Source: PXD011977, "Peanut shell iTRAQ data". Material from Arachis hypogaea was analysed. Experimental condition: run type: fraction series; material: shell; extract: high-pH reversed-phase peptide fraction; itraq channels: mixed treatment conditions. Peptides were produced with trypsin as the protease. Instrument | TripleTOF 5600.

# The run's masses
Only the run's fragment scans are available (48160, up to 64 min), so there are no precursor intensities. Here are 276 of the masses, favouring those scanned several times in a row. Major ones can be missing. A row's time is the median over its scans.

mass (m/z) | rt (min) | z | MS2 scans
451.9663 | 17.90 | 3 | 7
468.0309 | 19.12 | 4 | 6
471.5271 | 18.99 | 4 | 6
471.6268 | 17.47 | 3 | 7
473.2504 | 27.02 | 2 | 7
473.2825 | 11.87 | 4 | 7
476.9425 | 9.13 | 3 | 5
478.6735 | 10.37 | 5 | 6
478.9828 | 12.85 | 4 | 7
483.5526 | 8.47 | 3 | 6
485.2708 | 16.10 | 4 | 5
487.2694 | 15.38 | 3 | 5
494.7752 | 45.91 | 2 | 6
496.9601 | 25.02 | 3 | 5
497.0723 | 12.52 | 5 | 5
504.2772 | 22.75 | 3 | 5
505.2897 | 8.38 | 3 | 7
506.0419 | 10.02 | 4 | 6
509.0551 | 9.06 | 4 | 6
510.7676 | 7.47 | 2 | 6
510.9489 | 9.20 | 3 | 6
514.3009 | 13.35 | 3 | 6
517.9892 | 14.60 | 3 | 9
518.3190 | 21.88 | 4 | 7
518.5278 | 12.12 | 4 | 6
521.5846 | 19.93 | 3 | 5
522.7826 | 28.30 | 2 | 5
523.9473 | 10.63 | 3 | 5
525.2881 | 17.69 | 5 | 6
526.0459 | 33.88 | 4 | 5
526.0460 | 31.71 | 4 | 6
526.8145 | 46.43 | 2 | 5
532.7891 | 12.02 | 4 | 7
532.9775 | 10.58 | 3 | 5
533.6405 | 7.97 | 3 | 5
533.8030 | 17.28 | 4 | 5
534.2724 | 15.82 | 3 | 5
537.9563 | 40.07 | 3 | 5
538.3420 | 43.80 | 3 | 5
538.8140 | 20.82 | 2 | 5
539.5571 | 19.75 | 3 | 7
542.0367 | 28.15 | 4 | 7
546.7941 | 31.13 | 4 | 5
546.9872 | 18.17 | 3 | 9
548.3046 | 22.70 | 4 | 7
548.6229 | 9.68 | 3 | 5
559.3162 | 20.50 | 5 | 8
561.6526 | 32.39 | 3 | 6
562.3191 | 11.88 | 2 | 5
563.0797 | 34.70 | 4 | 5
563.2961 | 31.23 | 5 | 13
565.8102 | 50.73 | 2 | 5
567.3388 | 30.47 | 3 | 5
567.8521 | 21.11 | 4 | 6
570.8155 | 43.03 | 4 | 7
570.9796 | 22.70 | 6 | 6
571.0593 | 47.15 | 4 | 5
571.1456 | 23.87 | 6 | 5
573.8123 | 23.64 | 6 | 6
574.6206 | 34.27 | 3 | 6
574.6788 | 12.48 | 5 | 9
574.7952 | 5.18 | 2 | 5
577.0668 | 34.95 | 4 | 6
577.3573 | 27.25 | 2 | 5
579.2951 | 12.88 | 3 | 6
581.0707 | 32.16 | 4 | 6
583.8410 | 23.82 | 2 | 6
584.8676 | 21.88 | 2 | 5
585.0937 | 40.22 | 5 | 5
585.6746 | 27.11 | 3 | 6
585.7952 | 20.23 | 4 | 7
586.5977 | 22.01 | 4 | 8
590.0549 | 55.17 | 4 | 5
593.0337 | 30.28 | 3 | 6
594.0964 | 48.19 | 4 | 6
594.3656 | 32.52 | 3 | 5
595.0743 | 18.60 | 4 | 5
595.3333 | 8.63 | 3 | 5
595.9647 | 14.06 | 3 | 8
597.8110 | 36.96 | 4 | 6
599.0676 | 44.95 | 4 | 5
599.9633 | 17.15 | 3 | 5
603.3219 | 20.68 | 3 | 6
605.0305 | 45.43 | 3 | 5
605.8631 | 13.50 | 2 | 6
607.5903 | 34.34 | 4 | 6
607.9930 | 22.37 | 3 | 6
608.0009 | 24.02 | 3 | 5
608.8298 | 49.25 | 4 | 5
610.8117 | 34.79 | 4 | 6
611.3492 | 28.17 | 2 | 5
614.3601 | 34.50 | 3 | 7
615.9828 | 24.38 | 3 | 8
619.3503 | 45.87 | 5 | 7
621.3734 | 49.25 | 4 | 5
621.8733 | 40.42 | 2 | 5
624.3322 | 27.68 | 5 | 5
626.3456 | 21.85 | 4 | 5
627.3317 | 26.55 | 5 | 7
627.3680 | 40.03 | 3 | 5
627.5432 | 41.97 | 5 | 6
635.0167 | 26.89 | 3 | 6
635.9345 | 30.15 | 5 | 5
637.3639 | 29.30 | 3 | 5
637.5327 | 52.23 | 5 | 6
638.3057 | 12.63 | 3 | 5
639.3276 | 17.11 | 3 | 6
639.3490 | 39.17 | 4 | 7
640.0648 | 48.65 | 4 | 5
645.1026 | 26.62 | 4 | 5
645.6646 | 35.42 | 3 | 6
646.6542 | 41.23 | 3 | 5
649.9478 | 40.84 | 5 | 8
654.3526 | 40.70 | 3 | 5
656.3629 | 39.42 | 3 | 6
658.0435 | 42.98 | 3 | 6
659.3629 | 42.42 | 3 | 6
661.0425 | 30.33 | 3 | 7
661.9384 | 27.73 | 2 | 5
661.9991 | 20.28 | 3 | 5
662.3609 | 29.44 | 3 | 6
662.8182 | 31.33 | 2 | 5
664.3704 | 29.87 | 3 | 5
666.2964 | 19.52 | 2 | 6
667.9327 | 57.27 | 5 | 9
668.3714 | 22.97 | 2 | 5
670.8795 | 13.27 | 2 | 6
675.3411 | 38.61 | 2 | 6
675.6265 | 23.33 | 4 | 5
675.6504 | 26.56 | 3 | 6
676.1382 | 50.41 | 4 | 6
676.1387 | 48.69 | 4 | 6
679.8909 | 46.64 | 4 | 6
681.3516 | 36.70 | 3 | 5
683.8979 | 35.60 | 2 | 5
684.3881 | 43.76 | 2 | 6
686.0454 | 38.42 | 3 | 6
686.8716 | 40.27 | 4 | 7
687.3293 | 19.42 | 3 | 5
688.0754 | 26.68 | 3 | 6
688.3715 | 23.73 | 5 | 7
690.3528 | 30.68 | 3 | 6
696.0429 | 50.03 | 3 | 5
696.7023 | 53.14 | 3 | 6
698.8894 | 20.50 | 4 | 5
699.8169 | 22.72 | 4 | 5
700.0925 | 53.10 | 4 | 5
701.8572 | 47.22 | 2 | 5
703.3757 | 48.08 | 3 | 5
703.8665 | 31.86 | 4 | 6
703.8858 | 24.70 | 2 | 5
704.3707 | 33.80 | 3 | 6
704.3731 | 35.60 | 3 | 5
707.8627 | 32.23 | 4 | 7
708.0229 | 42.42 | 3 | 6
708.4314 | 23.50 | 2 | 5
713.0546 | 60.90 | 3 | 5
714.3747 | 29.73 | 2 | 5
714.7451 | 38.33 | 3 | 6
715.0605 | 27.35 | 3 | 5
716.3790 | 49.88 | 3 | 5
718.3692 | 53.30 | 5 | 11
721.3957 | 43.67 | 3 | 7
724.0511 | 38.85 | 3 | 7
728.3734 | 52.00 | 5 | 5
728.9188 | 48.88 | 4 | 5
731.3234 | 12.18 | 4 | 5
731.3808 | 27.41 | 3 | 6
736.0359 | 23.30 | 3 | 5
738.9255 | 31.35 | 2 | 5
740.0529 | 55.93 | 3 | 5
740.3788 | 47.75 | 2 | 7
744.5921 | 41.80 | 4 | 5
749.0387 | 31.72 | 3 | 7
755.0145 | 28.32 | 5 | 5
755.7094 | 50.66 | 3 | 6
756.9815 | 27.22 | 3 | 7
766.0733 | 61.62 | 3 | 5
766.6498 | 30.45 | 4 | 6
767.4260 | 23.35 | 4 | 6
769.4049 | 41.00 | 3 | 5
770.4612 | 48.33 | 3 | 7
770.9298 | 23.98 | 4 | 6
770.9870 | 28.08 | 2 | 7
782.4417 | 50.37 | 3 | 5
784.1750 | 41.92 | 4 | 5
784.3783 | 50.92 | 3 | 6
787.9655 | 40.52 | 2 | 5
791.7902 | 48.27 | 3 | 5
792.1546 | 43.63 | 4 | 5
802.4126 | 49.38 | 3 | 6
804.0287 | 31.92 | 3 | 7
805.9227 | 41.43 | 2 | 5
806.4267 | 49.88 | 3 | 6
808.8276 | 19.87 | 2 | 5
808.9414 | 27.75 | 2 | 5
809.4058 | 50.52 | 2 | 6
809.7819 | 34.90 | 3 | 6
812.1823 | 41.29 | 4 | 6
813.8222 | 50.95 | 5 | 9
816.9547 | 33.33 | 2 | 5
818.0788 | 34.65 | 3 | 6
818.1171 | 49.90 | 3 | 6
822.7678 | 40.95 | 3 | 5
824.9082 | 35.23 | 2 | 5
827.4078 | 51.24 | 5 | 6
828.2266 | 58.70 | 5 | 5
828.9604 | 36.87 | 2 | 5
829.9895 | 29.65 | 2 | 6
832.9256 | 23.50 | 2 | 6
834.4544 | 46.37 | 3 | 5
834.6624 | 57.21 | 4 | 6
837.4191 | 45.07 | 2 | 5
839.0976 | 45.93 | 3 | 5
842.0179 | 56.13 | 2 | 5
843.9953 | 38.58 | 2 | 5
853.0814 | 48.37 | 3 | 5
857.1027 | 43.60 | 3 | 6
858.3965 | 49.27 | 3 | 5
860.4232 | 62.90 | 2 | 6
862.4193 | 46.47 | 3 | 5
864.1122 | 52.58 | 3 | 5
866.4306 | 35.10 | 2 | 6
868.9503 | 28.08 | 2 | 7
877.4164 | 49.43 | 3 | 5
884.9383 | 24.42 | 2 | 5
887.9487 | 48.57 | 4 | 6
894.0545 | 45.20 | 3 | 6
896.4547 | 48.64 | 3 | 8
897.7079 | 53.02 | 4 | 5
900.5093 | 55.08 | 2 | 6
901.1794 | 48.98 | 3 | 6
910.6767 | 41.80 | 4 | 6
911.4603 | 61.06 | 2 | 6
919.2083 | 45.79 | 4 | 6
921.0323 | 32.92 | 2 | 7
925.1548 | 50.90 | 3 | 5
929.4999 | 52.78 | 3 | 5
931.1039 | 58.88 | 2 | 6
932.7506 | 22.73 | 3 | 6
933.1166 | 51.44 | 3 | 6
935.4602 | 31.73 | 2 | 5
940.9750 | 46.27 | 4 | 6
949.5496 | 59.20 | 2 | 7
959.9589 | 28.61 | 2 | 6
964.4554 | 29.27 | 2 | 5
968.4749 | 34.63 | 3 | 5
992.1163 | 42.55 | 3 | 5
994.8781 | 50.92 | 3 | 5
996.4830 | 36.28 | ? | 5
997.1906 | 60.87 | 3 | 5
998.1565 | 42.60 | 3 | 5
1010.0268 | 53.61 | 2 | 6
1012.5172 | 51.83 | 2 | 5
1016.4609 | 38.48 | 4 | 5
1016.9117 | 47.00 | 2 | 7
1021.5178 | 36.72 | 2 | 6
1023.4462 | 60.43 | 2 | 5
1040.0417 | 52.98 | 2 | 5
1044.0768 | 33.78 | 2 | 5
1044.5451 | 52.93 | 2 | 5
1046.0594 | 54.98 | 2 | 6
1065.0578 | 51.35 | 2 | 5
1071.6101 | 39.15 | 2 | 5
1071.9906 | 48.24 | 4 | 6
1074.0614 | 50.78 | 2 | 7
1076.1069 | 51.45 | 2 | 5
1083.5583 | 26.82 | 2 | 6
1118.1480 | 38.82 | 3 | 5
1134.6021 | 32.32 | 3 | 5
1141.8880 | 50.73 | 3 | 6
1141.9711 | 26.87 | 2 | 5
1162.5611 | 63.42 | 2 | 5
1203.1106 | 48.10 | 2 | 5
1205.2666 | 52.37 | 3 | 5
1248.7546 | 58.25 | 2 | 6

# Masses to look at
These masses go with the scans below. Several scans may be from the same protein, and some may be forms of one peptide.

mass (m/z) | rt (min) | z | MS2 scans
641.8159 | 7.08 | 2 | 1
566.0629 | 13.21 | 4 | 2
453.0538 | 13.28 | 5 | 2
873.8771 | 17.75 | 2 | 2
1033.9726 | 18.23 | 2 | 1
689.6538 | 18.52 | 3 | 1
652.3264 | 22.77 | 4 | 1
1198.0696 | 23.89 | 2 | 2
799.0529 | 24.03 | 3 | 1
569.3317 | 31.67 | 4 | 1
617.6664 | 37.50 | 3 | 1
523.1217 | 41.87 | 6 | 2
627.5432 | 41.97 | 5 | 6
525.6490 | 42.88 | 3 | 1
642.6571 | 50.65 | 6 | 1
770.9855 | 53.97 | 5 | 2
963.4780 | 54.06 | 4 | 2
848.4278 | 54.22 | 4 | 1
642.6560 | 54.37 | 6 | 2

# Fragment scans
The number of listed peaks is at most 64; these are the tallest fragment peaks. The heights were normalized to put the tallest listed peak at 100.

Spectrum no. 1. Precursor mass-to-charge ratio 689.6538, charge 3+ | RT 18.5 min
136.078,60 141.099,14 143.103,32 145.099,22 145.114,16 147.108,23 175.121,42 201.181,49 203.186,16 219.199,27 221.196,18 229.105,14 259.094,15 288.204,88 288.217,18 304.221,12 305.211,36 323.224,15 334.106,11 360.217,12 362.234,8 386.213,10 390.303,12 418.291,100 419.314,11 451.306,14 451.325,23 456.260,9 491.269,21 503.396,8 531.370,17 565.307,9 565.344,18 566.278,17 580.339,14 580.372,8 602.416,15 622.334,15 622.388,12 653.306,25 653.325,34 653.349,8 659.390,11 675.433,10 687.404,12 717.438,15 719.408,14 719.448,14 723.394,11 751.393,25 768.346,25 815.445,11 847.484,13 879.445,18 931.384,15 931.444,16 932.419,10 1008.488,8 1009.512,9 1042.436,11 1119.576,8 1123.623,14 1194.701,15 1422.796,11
Fragment annotation:
136.078 immonium Y
175.121 y1
288.204 y2
305.211 tag ion
334.106 internal M(ox)GE
390.303 a1
418.291 b1
653.325 y5
723.394 a4
751.393 b4
768.346 y6
879.445 b5
1008.488 b6
1042.436 y8-17
Sequences that fit:
1. (itraq8)-IM(ox)GEQEQYDSYDIR (confidence 99%)

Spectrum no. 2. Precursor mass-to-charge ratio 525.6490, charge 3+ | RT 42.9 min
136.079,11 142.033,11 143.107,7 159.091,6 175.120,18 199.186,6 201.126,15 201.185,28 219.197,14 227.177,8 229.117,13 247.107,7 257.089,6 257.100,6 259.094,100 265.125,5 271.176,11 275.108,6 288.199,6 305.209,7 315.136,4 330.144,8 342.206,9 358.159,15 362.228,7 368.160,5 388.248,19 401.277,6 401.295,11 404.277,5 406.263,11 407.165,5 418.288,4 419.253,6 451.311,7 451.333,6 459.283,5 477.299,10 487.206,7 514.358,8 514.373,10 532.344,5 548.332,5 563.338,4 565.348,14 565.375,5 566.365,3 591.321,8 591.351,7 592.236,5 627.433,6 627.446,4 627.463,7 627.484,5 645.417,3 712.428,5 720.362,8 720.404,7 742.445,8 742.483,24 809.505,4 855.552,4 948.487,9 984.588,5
Fragment annotation:
175.120 y1
271.176 y2-17
288.199 y2
342.206 internal LN(deam)L
401.295 y3
406.263 b1
459.283 b2-18
477.299 b2
514.373 y4
563.338 a3
591.351 b3
627.463 y5
742.483 y6
855.552 y7
948.487 b6
Sequences that fit:
1. (itraq8)-TANELN(deam)LLILR (confidence 98%)

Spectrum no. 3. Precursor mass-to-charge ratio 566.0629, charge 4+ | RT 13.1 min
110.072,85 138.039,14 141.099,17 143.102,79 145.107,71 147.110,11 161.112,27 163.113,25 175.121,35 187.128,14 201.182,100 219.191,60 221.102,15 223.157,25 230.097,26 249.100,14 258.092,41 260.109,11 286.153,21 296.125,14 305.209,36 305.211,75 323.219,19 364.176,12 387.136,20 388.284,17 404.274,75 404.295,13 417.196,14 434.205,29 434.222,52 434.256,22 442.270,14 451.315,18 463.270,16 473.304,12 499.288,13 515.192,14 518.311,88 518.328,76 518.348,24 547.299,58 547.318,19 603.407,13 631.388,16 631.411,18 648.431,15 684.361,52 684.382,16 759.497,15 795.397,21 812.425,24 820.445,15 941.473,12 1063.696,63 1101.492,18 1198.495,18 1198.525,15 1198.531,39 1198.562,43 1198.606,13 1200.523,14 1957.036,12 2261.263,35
Fragment annotation:
110.072 immonium H
175.121 y1
286.153 y2-17
305.211 tag ion
387.136 internal PC(cam)E
404.274 b1
417.196 y3-17
434.222 y3
515.192 internal PC(cam)EQ
518.328 b2
547.299 y4
603.407 a3
631.411 b3
684.361 y5
795.397 y6-17
812.425 y6
941.473 y7
1063.696 b4
1101.492 y8
1198.531 y9
2261.263 p
Sequences that fit:
1. (itraq8)-VNLK(itraq8)PC(cam)EQHIMQR (confidence 99%)

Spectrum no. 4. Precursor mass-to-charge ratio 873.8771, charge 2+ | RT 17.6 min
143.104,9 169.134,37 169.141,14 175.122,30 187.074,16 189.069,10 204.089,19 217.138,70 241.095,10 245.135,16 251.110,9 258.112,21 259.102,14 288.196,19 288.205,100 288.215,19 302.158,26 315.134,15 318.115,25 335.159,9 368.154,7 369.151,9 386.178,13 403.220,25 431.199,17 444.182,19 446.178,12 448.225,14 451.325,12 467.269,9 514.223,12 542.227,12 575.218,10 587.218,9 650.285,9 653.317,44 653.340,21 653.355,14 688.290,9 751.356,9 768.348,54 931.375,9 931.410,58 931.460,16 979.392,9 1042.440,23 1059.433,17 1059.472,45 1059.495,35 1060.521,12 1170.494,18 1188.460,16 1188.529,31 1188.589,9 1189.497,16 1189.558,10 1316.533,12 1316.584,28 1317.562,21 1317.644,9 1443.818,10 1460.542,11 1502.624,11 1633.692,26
Compared with scan 1, the neutral mass is about 320.20 Da lighter. The peaks in common include that scan's y1, y2, y5 and y6. Moved by the same mass: scan 1's b4 to 431.199, b6 to 688.290.
Fragment annotation:
175.122 y1
187.074 internal GE
189.069 internal MG
217.138 a2
245.135 b2
258.112 internal EQ
288.205 y2
302.158 b3
315.134 internal GEQ
318.115 internal MGE
431.199 b4
542.227 b5-17
650.285 y10-17^2+
653.317 y5
688.290 b6
768.348 y6
931.410 y7
1042.440 y8-17
1059.472 y8
1170.494 y9-18
1188.529 y9
1316.584 y10
1502.624 y12
1633.692 y13
Sequences that fit:
1. IMGEQEQYDSYDIR (confidence 99%)

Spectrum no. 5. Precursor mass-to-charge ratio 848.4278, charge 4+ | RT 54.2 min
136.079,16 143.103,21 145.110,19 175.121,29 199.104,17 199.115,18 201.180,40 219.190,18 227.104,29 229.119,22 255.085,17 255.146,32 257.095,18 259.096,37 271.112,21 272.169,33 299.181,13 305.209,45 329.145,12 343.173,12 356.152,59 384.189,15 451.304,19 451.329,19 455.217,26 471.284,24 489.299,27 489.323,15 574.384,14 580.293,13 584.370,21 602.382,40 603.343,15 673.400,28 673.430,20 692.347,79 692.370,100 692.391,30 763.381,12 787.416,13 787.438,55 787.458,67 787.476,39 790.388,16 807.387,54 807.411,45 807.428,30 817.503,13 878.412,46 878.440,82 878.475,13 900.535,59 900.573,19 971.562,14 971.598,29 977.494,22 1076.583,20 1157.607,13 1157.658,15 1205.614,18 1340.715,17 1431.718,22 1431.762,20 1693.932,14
Fragment annotation:
175.121 y1
255.146 y2-17
272.169 y2
455.217 internal PEEV
471.284 b2-18
489.299 b2
574.384 a3
584.370 b3-18
602.382 b3
673.430 b4
692.370 y6
787.458 b5
878.440 y16-17^2+
900.535 b6
971.598 b7
1157.658 b9
1340.715 b11-18
Sequences that fit:
1. (itraq8)-PSIANLAGENSFIDNLPEEVVANSYGLPR (confidence 90%)

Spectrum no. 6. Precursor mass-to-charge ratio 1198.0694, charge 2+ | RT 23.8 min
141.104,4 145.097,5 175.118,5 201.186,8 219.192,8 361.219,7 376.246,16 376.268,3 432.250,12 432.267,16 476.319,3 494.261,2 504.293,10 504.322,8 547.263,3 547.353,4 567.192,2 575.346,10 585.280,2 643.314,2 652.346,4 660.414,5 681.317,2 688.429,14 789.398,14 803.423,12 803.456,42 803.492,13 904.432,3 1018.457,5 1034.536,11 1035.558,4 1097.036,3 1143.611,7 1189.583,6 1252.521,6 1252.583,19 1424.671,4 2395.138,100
Fragment annotation:
175.118 y1
361.219 y3
376.246 b1
432.250 y4
476.319 a2
547.353 a3
575.346 b3
688.429 b4
789.398 y7
803.456 b5
904.432 y8
1143.611 b9
1189.583 p-17^2+
1252.583 y11
Sequences that fit:
1. (itraq8)-AQAIDPAGDAYNDEIDASVR (confidence 99%)

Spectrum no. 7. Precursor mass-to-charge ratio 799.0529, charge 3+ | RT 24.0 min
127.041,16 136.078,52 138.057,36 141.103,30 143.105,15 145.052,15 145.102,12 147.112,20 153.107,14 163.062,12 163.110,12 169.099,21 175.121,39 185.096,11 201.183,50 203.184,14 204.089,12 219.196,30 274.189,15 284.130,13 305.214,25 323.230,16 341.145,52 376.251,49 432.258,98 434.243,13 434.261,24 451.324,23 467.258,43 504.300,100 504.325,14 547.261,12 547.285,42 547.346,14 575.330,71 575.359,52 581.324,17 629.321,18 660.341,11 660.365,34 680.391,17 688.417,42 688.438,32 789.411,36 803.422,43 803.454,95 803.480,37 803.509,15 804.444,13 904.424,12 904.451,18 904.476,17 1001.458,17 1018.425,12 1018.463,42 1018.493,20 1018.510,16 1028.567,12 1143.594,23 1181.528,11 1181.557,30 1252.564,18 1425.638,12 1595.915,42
Same neutral mass as scan 6, at another charge and at about the same time. Recurring here: that scan's b4, b5, b9, y1, y4, y7, y8 and y11.
Fragment annotation:
136.078 immonium Y
141.103 internal PA-28
169.099 internal PA
175.121 y1
274.189 y2
305.214 tag ion
341.145 internal DPAG
376.251 b1
432.258 y4
504.300 b2
547.285 y5
547.346 a3
660.365 y6
688.438 b4
789.411 y7
803.454 b5
904.424 y8
1001.458 y9-17
1018.493 y9
1028.567 b8
1143.594 b9
1181.557 y10
1252.564 y11
Sequences that fit:
1. (itraq8)-AQAIDPAGDAYNDEIDASVR (confidence 99%)

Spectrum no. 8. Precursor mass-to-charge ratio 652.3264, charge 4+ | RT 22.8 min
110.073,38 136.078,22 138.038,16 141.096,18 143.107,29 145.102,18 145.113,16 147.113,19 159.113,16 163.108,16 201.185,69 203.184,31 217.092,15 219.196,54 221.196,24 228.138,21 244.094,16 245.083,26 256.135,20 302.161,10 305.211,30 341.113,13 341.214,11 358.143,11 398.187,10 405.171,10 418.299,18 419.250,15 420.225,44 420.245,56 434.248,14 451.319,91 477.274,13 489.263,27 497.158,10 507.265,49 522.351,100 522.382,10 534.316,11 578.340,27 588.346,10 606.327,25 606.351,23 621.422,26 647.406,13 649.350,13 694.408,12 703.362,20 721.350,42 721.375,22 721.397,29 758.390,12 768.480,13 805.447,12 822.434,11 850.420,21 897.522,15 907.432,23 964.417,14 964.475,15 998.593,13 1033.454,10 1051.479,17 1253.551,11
Fragment annotation:
244.094 internal EGG
305.211 tag ion
420.245 b1
451.319 y1
489.263 b2-18
507.265 b2
522.351 y2
578.340 a3
606.351 b3
621.422 y3
703.362 b4-18
721.375 b4
768.480 y4
850.420 b5
897.522 y5
907.432 b6
998.593 y6
1033.454 b8-18
1051.479 b8
1253.551 b10
Sequences that fit:
1. (itraq8)-DSVDEGGSSDQNITEFVAK(itraq8) (confidence 99%)

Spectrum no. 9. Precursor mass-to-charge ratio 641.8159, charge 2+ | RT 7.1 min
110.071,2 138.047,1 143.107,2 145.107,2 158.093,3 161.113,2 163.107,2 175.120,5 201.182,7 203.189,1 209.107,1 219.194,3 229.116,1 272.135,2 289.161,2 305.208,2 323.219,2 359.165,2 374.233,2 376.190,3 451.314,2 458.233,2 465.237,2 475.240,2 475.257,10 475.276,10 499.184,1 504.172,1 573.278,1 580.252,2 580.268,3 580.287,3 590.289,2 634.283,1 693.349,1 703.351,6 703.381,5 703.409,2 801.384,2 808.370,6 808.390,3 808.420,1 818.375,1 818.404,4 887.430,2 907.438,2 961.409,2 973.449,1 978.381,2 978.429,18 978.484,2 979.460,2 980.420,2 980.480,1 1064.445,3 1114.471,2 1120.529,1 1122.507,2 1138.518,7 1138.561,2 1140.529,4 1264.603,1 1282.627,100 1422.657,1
Fragment annotation:
158.093 y1-17
175.120 y1
272.135 y3-17
289.161 y3
359.165 y4-17
376.190 y4
458.233 y5-17
465.237 b1
475.257 y5
580.268 b2
590.289 y6
693.349 b3
703.381 y7
801.384 y8-17
808.390 b4
818.404 y8
907.438 b5
1282.627 p
Sequences that fit:
1. (itraq8)-C(cam)DLDVSGGR (confidence 99%)

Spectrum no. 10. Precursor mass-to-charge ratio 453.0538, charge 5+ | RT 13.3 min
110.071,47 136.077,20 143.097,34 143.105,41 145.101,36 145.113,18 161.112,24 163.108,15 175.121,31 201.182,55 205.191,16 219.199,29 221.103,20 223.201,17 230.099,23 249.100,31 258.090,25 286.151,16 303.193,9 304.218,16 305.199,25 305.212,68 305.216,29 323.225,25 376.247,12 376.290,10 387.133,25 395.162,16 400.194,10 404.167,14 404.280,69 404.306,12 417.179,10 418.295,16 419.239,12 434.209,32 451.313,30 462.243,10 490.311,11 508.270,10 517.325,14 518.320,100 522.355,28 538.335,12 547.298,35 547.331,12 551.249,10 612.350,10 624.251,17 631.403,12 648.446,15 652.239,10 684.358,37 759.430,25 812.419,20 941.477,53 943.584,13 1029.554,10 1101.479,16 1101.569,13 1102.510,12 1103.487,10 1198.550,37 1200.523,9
The same neutral mass as scan 3, in a different charge state and at about the same time. Recurring here: scan 3's b3, y1, y4, y5, y6, y7, y8 and y9.
Fragment annotation:
110.071 immonium H
175.121 y1
286.151 y2-17
305.212 tag ion
376.290 a1
387.133 internal PC(cam)E
400.194 y9^3+
404.280 b1
434.209 y3
518.320 b2
547.298 y4
551.249 y8^2+
631.403 b3
684.358 y5
812.419 y6
941.477 y7
1101.479 y8
1198.550 y9
Sequences that fit:
1. (itraq8)-VNLK(itraq8)PC(cam)EQHIMQR (confidence 99%)

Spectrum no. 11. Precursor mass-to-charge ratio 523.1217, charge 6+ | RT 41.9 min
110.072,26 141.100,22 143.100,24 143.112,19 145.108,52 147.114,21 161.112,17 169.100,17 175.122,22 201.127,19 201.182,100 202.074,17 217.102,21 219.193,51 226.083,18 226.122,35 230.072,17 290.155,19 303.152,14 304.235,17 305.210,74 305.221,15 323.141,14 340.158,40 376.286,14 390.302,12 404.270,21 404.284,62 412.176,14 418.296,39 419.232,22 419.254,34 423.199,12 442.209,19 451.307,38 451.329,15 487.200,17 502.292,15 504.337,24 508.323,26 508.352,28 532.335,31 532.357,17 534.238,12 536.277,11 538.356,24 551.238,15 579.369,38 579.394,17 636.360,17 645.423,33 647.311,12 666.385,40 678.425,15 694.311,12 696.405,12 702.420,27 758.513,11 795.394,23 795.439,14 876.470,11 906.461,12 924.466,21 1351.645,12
Fragment annotation:
110.072 immonium H
376.286 a1
404.284 b1
579.369 y3
666.385 b3
906.461 b5-18
924.466 b5
1351.645 b9
Sequences that fit:
1. (itraq8)-VFDEELQEGHVLVVPQNFAVAGK(itraq8) (confidence 60%)
2. something unlisted (confidence 40%)

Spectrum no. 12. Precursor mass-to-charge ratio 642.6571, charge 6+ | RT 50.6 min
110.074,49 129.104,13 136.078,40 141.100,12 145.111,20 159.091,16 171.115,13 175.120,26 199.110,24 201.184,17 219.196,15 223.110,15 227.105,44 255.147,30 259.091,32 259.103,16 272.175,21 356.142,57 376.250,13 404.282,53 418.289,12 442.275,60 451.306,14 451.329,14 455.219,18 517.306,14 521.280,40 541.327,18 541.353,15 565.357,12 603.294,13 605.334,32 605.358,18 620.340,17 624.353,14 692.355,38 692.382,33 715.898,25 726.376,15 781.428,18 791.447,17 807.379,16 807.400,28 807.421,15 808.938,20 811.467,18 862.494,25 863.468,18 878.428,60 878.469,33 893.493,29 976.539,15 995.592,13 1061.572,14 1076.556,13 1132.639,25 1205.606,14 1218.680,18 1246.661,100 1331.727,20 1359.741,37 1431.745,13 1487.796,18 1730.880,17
Relative to scan 5, the neutral mass is about 460.22 Da heavier. Shared peaks include scan 5's y1, y2 and y6.
Fragment annotation:
136.078 immonium Y
175.120 y1
255.147 y2-17
259.091 internal EE
272.175 y2
356.142 internal PEE
442.275 y4
521.280 b2
605.334 y5
692.382 y6
715.898 b11^2+
807.400 y7
808.938 b13^2+
878.428 y8
1061.572 b7
1076.556 y10
1132.639 b8
1205.606 y11
1246.661 b9
1359.741 b10
1487.796 b12
1730.880 b14
Sequences that fit:
1. (itraq8)-TDSRPSIANLAGENSFIDNLPEEVVAN(deam)SYGLPR (confidence 98%)

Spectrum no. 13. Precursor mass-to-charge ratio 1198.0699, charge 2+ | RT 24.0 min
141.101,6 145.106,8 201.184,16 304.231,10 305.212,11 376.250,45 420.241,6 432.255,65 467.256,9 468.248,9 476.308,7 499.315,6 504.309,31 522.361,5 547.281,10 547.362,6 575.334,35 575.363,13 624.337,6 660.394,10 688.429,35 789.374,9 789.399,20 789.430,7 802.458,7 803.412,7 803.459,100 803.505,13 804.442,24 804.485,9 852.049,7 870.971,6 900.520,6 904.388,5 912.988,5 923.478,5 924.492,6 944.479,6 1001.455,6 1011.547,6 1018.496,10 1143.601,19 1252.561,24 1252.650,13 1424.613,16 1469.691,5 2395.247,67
Same precursor as scan 6 and at about the same time. Shared peaks include scan 6's b1, b3, b4, b5, b9, y4, y7 and y11.
Fragment annotation:
305.212 tag ion
376.250 b1
432.255 y4
476.308 a2
504.309 b2
547.281 y5
575.334 b3
688.429 b4
789.399 y7
803.459 b5
900.520 b6
1001.455 y9-17
1011.547 b8-17
1018.496 y9
1143.601 b9
1252.561 y11
1424.613 y13
Sequences that fit:
1. (itraq8)-AQAIDPAGDAYNDEIDASVR (confidence 99%)

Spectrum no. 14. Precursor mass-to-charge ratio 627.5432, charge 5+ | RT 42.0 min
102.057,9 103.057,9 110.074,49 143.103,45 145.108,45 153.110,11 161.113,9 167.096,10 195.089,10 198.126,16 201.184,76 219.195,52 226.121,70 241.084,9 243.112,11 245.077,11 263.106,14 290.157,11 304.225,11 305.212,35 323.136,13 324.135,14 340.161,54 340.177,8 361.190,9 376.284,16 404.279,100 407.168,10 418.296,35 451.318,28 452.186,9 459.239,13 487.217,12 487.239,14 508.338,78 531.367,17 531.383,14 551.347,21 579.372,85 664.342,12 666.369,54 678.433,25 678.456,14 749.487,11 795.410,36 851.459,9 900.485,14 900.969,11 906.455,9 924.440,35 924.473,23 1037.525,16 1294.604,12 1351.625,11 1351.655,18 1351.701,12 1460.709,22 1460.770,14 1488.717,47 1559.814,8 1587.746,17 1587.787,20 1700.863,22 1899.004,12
Fragment annotation:
110.074 immonium H
245.077 internal DE
305.212 tag ion
340.161 internal PQN
376.284 a1
404.279 b1
451.318 y1
452.186 internal QEGH
508.338 y2
551.347 b2
579.372 y3
666.369 b3
678.456 y4
749.487 y5
795.410 b4
900.485 b13^2+
906.455 b5-18
924.473 b5
1037.525 b6
1351.655 b9
1488.717 b10
1587.787 b11
1700.863 b12
1899.004 b14
Sequences that fit:
1. (itraq8)-VFDEELQEGHVLVVPQNFAVAGK(itraq8) (confidence 99%)

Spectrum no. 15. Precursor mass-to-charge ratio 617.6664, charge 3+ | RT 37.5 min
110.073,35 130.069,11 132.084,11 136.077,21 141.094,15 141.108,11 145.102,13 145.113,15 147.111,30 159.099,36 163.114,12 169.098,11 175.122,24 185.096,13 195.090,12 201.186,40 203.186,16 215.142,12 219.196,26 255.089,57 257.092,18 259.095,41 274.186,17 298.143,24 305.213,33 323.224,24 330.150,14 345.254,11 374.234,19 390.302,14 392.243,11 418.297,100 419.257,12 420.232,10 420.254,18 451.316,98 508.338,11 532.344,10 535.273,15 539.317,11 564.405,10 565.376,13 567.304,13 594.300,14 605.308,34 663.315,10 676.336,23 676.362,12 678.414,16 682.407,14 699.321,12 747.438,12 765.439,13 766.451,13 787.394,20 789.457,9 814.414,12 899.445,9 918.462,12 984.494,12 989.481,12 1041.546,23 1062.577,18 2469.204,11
Fragment annotation:
136.077 immonium Y
175.122 y1
274.186 y2
305.213 tag ion
390.302 a1
418.297 b1
535.273 y10-17^2+
605.308 y5
676.336 y6
678.414 b3
747.438 b4-18
765.439 b4
918.462 y8
1062.577 b7
Sequences that fit:
1. (itraq8)-LPYSPAELAAMEVR (confidence 99%)

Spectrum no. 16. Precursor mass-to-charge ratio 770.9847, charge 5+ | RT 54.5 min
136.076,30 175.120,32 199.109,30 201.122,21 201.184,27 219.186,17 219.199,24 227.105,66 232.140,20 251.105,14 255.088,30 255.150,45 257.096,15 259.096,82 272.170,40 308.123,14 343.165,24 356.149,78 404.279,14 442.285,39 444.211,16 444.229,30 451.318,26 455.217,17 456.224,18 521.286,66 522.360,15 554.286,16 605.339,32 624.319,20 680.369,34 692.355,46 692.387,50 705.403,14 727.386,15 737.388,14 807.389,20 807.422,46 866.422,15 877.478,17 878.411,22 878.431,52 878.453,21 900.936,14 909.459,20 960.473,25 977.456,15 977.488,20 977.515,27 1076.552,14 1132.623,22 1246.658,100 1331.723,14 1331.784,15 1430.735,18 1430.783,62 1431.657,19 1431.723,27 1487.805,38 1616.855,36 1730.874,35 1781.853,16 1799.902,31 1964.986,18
The same neutral mass as scan 12, at another charge, but 4 min later. Recurring here: scan 12's b14, y1, y2, y4, y5, y7, y8 and y10.
Fragment annotation:
136.076 immonium Y
175.120 y1
201.122 internal SI
255.150 y2-17
272.170 y2
308.123 internal SYG
442.285 y4
521.286 b2
605.339 y5
680.369 b10^2+
692.355 y6
807.389 y7
878.431 y8
900.936 b15-17^2+
909.459 b15^2+
960.473 y9-17
977.515 y9
1076.552 y10
1132.623 b8
1246.658 b9
1430.783 b11
1431.723 y13
1487.805 b12
1616.855 b13
1730.874 b14
1781.853 b31-17^2+
1799.902 b15-18
1964.986 b16
Sequences that fit:
1. (itraq8)-TDSRPSIANLAGENSFIDNLPEEVVAN(deam)SYGLPR (confidence 85%)
2. something unlisted (confidence 15%)

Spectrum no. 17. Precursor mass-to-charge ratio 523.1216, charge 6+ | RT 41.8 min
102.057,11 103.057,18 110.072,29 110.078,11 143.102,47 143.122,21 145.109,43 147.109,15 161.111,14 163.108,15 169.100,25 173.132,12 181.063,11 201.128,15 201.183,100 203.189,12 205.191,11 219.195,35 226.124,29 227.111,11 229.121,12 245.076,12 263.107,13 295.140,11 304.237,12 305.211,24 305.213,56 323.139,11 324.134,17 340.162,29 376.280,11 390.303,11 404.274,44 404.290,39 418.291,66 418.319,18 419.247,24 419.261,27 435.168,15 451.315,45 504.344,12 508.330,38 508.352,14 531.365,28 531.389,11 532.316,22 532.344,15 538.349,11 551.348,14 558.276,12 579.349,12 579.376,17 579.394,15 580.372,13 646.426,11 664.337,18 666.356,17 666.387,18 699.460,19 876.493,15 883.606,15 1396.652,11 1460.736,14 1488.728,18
The same neutral mass as scan 14, at another charge and at about the same time. Recurring here: scan 14's b1, b2, b10, y1, y2 and y3.
Fragment annotation:
110.072 immonium H
305.211 tag ion
376.280 a1
404.274 b1
451.315 y1
508.330 y2
551.348 b2
579.376 y3
666.387 b3
1460.736 a10
1488.728 b10
Sequences that fit:
1. (itraq8)-VFDEELQEGHVLVVPQNFAVAGK(itraq8) (confidence 90%)

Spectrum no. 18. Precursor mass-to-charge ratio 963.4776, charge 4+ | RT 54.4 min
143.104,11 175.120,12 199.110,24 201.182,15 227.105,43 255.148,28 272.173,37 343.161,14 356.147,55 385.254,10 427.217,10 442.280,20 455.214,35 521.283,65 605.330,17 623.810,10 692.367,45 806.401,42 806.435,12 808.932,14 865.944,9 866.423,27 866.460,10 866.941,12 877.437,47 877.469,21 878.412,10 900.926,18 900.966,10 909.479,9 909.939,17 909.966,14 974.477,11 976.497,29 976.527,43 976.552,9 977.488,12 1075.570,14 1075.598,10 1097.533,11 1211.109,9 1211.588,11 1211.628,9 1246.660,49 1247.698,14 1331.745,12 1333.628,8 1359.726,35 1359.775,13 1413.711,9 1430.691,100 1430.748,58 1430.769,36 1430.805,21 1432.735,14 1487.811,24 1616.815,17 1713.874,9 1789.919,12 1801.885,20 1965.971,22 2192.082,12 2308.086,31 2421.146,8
Same neutral mass as scan 16, at another charge and at about the same time. A modification may sit on another residue here, which would move the fragments between the two sites. Shared peaks include scan 16's b9, b11, b12, y1, y2, y4, y5 and y6.
Fragment annotation:
175.120 y1
255.148 y2-17
272.173 y2
343.161 internal IDN
356.147 internal PEE
385.254 y3
442.280 y4
455.214 internal PEEV
521.283 b2
605.330 y5
692.367 y6
806.401 y7
808.932 b13^2+
866.460 b14^2+
877.437 y8
900.966 b15-18^2+
909.966 b15^2+
974.477 b16-18^2+
976.527 y9
1075.598 y10
1097.533 b18^2+
1211.109 b20^2+
1246.660 b9
1359.775 b10
1413.711 y13-17
1430.748 y13
1430.805 b11
1487.811 b12
1713.874 b14-18
1801.885 b15-17
1965.971 b16
2421.146 y22
Sequences that fit:
1. (itraq8)-TDSRPSIANLAGEN(deam)SFIDNLPEEVVANSYGLPR (confidence 60%)
2. (itraq8)-TDSRPSIANLAGENSFIDN(deam)LPEEVVANSYGLPR (confidence 15%)
3. something unlisted (confidence 25%)

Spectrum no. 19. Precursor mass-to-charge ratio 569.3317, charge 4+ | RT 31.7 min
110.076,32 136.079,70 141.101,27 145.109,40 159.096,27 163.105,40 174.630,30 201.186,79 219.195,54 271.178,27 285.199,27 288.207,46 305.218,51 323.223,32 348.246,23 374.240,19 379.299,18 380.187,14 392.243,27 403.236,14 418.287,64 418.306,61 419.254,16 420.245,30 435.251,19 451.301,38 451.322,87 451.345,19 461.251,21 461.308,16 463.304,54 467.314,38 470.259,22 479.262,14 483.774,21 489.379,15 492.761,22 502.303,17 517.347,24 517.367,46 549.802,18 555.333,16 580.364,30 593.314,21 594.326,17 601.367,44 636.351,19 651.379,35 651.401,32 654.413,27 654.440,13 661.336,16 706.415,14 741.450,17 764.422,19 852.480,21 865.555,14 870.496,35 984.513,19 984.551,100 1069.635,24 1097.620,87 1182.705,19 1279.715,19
Fragment annotation:
451.322 y1
470.259 internal ENLI
483.774 b6-18^2+
489.379 a2
517.367 b2
580.364 y2
651.401 y3
654.413 b3
741.450 b4
852.480 b5-18
870.496 b5
984.551 b6
1069.635 a7
1097.620 b7
1279.715 b9-18
Sequences that fit:
1. (itraq8)-IVHSENLISNVIAEK(itraq8) (confidence 99%)

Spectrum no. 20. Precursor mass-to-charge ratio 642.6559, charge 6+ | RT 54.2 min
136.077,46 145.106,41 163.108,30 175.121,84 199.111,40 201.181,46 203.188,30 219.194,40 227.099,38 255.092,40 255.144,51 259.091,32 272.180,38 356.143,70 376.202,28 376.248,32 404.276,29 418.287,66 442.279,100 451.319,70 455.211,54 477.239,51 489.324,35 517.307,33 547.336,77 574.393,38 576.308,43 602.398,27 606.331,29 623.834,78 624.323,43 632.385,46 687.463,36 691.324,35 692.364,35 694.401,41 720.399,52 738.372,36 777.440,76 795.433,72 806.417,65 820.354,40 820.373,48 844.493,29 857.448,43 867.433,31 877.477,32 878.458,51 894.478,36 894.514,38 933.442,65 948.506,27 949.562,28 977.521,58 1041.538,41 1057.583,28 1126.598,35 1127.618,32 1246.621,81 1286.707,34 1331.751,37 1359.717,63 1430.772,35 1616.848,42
Fragment annotation:
136.077 immonium Y
175.121 y1
255.144 y2-17
356.143 internal PEE
442.279 y4
455.211 internal PEEV
623.834 b9^2+
692.364 y6
806.417 y7
857.448 b14-17^2+
948.506 b6
1057.583 y10-18
1430.772 b11
1616.848 b13
Sequences that fit:
1. (itraq8)-TDSRPSIANLAGENSFIDNLPEEVVANSYGLPR picked at isotope +1 (confidence 35%)
2. (itraq8)-TDSRPSIANLAGENSFIDN(deam)LPEEVVANSYGLPR (confidence 20%)
3. (itraq8)-TDSRPSIANLAGEN(deam)SFIDNLPEEVVANSYGLPR (confidence 20%)
4. something unlisted (confidence 25%)

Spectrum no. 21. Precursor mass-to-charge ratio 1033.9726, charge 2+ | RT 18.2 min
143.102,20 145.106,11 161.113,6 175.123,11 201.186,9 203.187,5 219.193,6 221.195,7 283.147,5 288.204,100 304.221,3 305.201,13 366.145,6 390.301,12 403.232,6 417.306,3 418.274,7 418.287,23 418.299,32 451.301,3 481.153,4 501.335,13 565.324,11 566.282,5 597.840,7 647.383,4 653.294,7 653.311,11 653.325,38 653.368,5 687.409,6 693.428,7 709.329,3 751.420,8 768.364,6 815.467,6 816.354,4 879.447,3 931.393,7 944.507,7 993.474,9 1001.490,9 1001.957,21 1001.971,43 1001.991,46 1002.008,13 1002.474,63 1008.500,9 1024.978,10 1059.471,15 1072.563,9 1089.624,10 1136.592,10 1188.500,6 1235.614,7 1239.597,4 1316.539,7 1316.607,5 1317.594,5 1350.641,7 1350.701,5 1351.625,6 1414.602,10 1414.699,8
The same neutral mass as scan 1, at another charge and at about the same time. Recurring here: that scan's b1, b5, b6, y2 and y5.
Fragment annotation:
288.204 y2
390.301 a1
403.232 y3
418.299 b1
481.153 internal DSYD
501.335 b2-64
565.324 b2
566.282 y4
653.325 y5
768.364 y6
879.447 b5
1001.991 p-64^2+
1008.500 b6
1024.978 p-18^2+
1059.471 y8
1072.563 b7-64
1188.500 y9
1235.614 b8-64
1350.641 b9-64
Sequences that fit:
1. (itraq8)-IM(ox)GEQEQYDSYDIR (confidence 99%)

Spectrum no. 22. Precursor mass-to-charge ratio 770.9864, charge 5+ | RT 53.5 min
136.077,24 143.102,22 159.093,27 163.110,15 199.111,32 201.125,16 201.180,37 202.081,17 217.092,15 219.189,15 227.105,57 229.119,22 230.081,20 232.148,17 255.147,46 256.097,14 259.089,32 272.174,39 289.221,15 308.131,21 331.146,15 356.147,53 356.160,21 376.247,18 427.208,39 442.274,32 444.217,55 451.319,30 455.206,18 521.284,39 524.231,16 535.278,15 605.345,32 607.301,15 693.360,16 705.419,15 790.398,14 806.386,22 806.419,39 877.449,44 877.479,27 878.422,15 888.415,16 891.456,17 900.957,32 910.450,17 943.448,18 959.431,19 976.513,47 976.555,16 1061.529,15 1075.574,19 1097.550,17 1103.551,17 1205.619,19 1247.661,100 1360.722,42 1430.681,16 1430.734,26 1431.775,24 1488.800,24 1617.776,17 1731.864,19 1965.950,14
Same neutral mass as scan 12, at another charge, but 3 min later. A modification may sit on another residue here, which would move the fragments between the two sites. Recurring here: scan 12's b2, y2, y4 and y5.
Fragment annotation:
136.077 immonium Y
202.081 internal NS
229.119 internal N(deam)L
255.147 y2-17
259.089 internal EE
272.174 y2
356.147 internal PEE
442.274 y4
521.284 b2
605.345 y5
806.419 y7
877.449 y8
878.422 y16-17^2+
900.957 b15-18^2+
976.513 y9
1075.574 y10
1097.550 b18^2+
1247.661 b9
1360.722 b10
1430.734 y13
1431.775 b11
1488.800 b12
1731.864 b14
1965.950 b16
Sequences that fit:
1. (itraq8)-TDSRPSIAN(deam)LAGENSFIDNLPEEVVANSYGLPR (confidence 90%)

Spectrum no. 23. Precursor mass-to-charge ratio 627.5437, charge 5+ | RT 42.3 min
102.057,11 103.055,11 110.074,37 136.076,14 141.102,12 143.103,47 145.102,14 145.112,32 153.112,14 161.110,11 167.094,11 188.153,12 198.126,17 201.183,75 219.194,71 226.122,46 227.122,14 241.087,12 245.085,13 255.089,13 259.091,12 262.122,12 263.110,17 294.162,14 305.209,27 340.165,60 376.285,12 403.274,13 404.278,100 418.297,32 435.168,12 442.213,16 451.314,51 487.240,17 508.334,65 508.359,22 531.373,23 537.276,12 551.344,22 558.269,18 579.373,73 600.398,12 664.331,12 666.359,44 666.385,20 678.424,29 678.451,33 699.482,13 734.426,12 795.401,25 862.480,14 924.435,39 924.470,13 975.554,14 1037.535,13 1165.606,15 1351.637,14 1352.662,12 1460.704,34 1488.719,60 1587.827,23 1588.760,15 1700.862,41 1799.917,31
The same precursor as scan 14 and at about the same time. Recurring here: that scan's b6, b9, b10, b12, y1, y2, y3 and y4.
Fragment annotation:
110.074 immonium H
305.209 tag ion
376.285 a1
404.278 b1
451.314 y1
508.334 y2
551.344 b2
579.373 y3
666.385 b3
678.451 y4
795.401 b4
924.470 b5
1037.535 b6
1165.606 b7
1351.637 b9
1488.719 b10
1587.827 b11
1700.862 b12
1799.917 b13
Sequences that fit:
1. (itraq8)-VFDEELQEGHVLVVPQNFAVAGK(itraq8) (confidence 99%)

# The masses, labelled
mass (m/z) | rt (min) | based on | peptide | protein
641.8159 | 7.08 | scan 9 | (itraq8)-C(cam)DLDVSGGR | Conglutin (Q647G9)
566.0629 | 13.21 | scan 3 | (itraq8)-VNLK(itraq8)PC(cam)EQHIMQR | Conglutin (Q647G9)
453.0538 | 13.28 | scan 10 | (itraq8)-VNLK(itraq8)PC(cam)EQHIMQR | Conglutin (Q647G9)
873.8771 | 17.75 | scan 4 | IMGEQEQYDSYDIR | Conglutin (Q647G9)
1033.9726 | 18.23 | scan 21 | (itraq8)-IM(ox)GEQEQYDSYDIR | Conglutin (Q647G9)
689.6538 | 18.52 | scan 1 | (itraq8)-IM(ox)GEQEQYDSYDIR | Conglutin (Q647G9)
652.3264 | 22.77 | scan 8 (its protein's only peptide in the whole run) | (itraq8)-DSVDEGGSSDQNITEFVAK(itraq8) | Glycosyltransferase (A0A444XBR7) (rests on one peptide)
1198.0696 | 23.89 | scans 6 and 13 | (itraq8)-AQAIDPAGDAYNDEIDASVR | Uncharacterized protein (A0A444ZUC3)
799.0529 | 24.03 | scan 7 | (itraq8)-AQAIDPAGDAYNDEIDASVR | Uncharacterized protein (A0A444ZUC3)
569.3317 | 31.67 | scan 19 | (itraq8)-IVHSENLISNVIAEK(itraq8) | Uncharacterized protein (A0A444ZUC3)
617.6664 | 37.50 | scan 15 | (itraq8)-LPYSPAELAAMEVR | Uncharacterized protein (A0A444ZUC3)
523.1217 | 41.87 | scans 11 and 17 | (itraq8)-VFDEELQEGHVLVVPQNFAVAGK(itraq8) | Cupin type-1 domain-containing protein (A0A444YLX0)
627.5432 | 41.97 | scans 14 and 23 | (itraq8)-VFDEELQEGHVLVVPQNFAVAGK(itraq8) | Cupin type-1 domain-containing protein (A0A444YLX0)
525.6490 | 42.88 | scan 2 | (itraq8)-TANELN(deam)LLILR | Cupin type-1 domain-containing protein (A0A444YLX0)
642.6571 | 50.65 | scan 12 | (itraq8)-TDSRPSIANLAGENSFIDNLPEEVVAN(deam)SYGLPR | Cupin type-1 domain-containing protein (A0A444YLX0)
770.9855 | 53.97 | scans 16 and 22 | (itraq8)-TDSRPSIAN(deam)LAGENSFIDNLPEEVVANSYGLPR | Cupin type-1 domain-containing protein (A0A444YLX0)
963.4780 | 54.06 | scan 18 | (itraq8)-TDSRPSIANLAGEN(deam)SFIDNLPEEVVANSYGLPR (uncertain) | Cupin type-1 domain-containing protein (A0A444YLX0), if the peptide is right
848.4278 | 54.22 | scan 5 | (itraq8)-PSIANLAGENSFIDNLPEEVVANSYGLPR | Cupin type-1 domain-containing protein (A0A444YLX0)
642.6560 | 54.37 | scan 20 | (itraq8)-TDSRPSIANLAGENSFIDNLPEEVVANSYGLPR picked at isotope +1 (only a guess) | Cupin type-1 domain-containing protein (A0A444YLX0), if the peptide is right

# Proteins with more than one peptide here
- Scans 1, 3, 4, 9, 10 and 21: 3 peptides of Conglutin (Q647G9). These scans cover residues 42-68 and 136-144 of its 145 residues.
- Scans 2, 5, 12, 14, 16, 17, 22 and 23: 4 peptides of Cupin type-1 domain-containing protein (Ahy_B06g081740, A0A444YLX0). These scans cover residues 419-429, 477-499 and 512-544 of its 571 residues. Scans 11, 18 and 20 may belong here too.
- Scans 6, 7, 13, 15 and 19: 3 peptides of Uncharacterized protein (Ahy_B03g062459, A0A444ZUC3). These scans cover residues 590-604, 779-792 and 957-976 of its 1305 residues.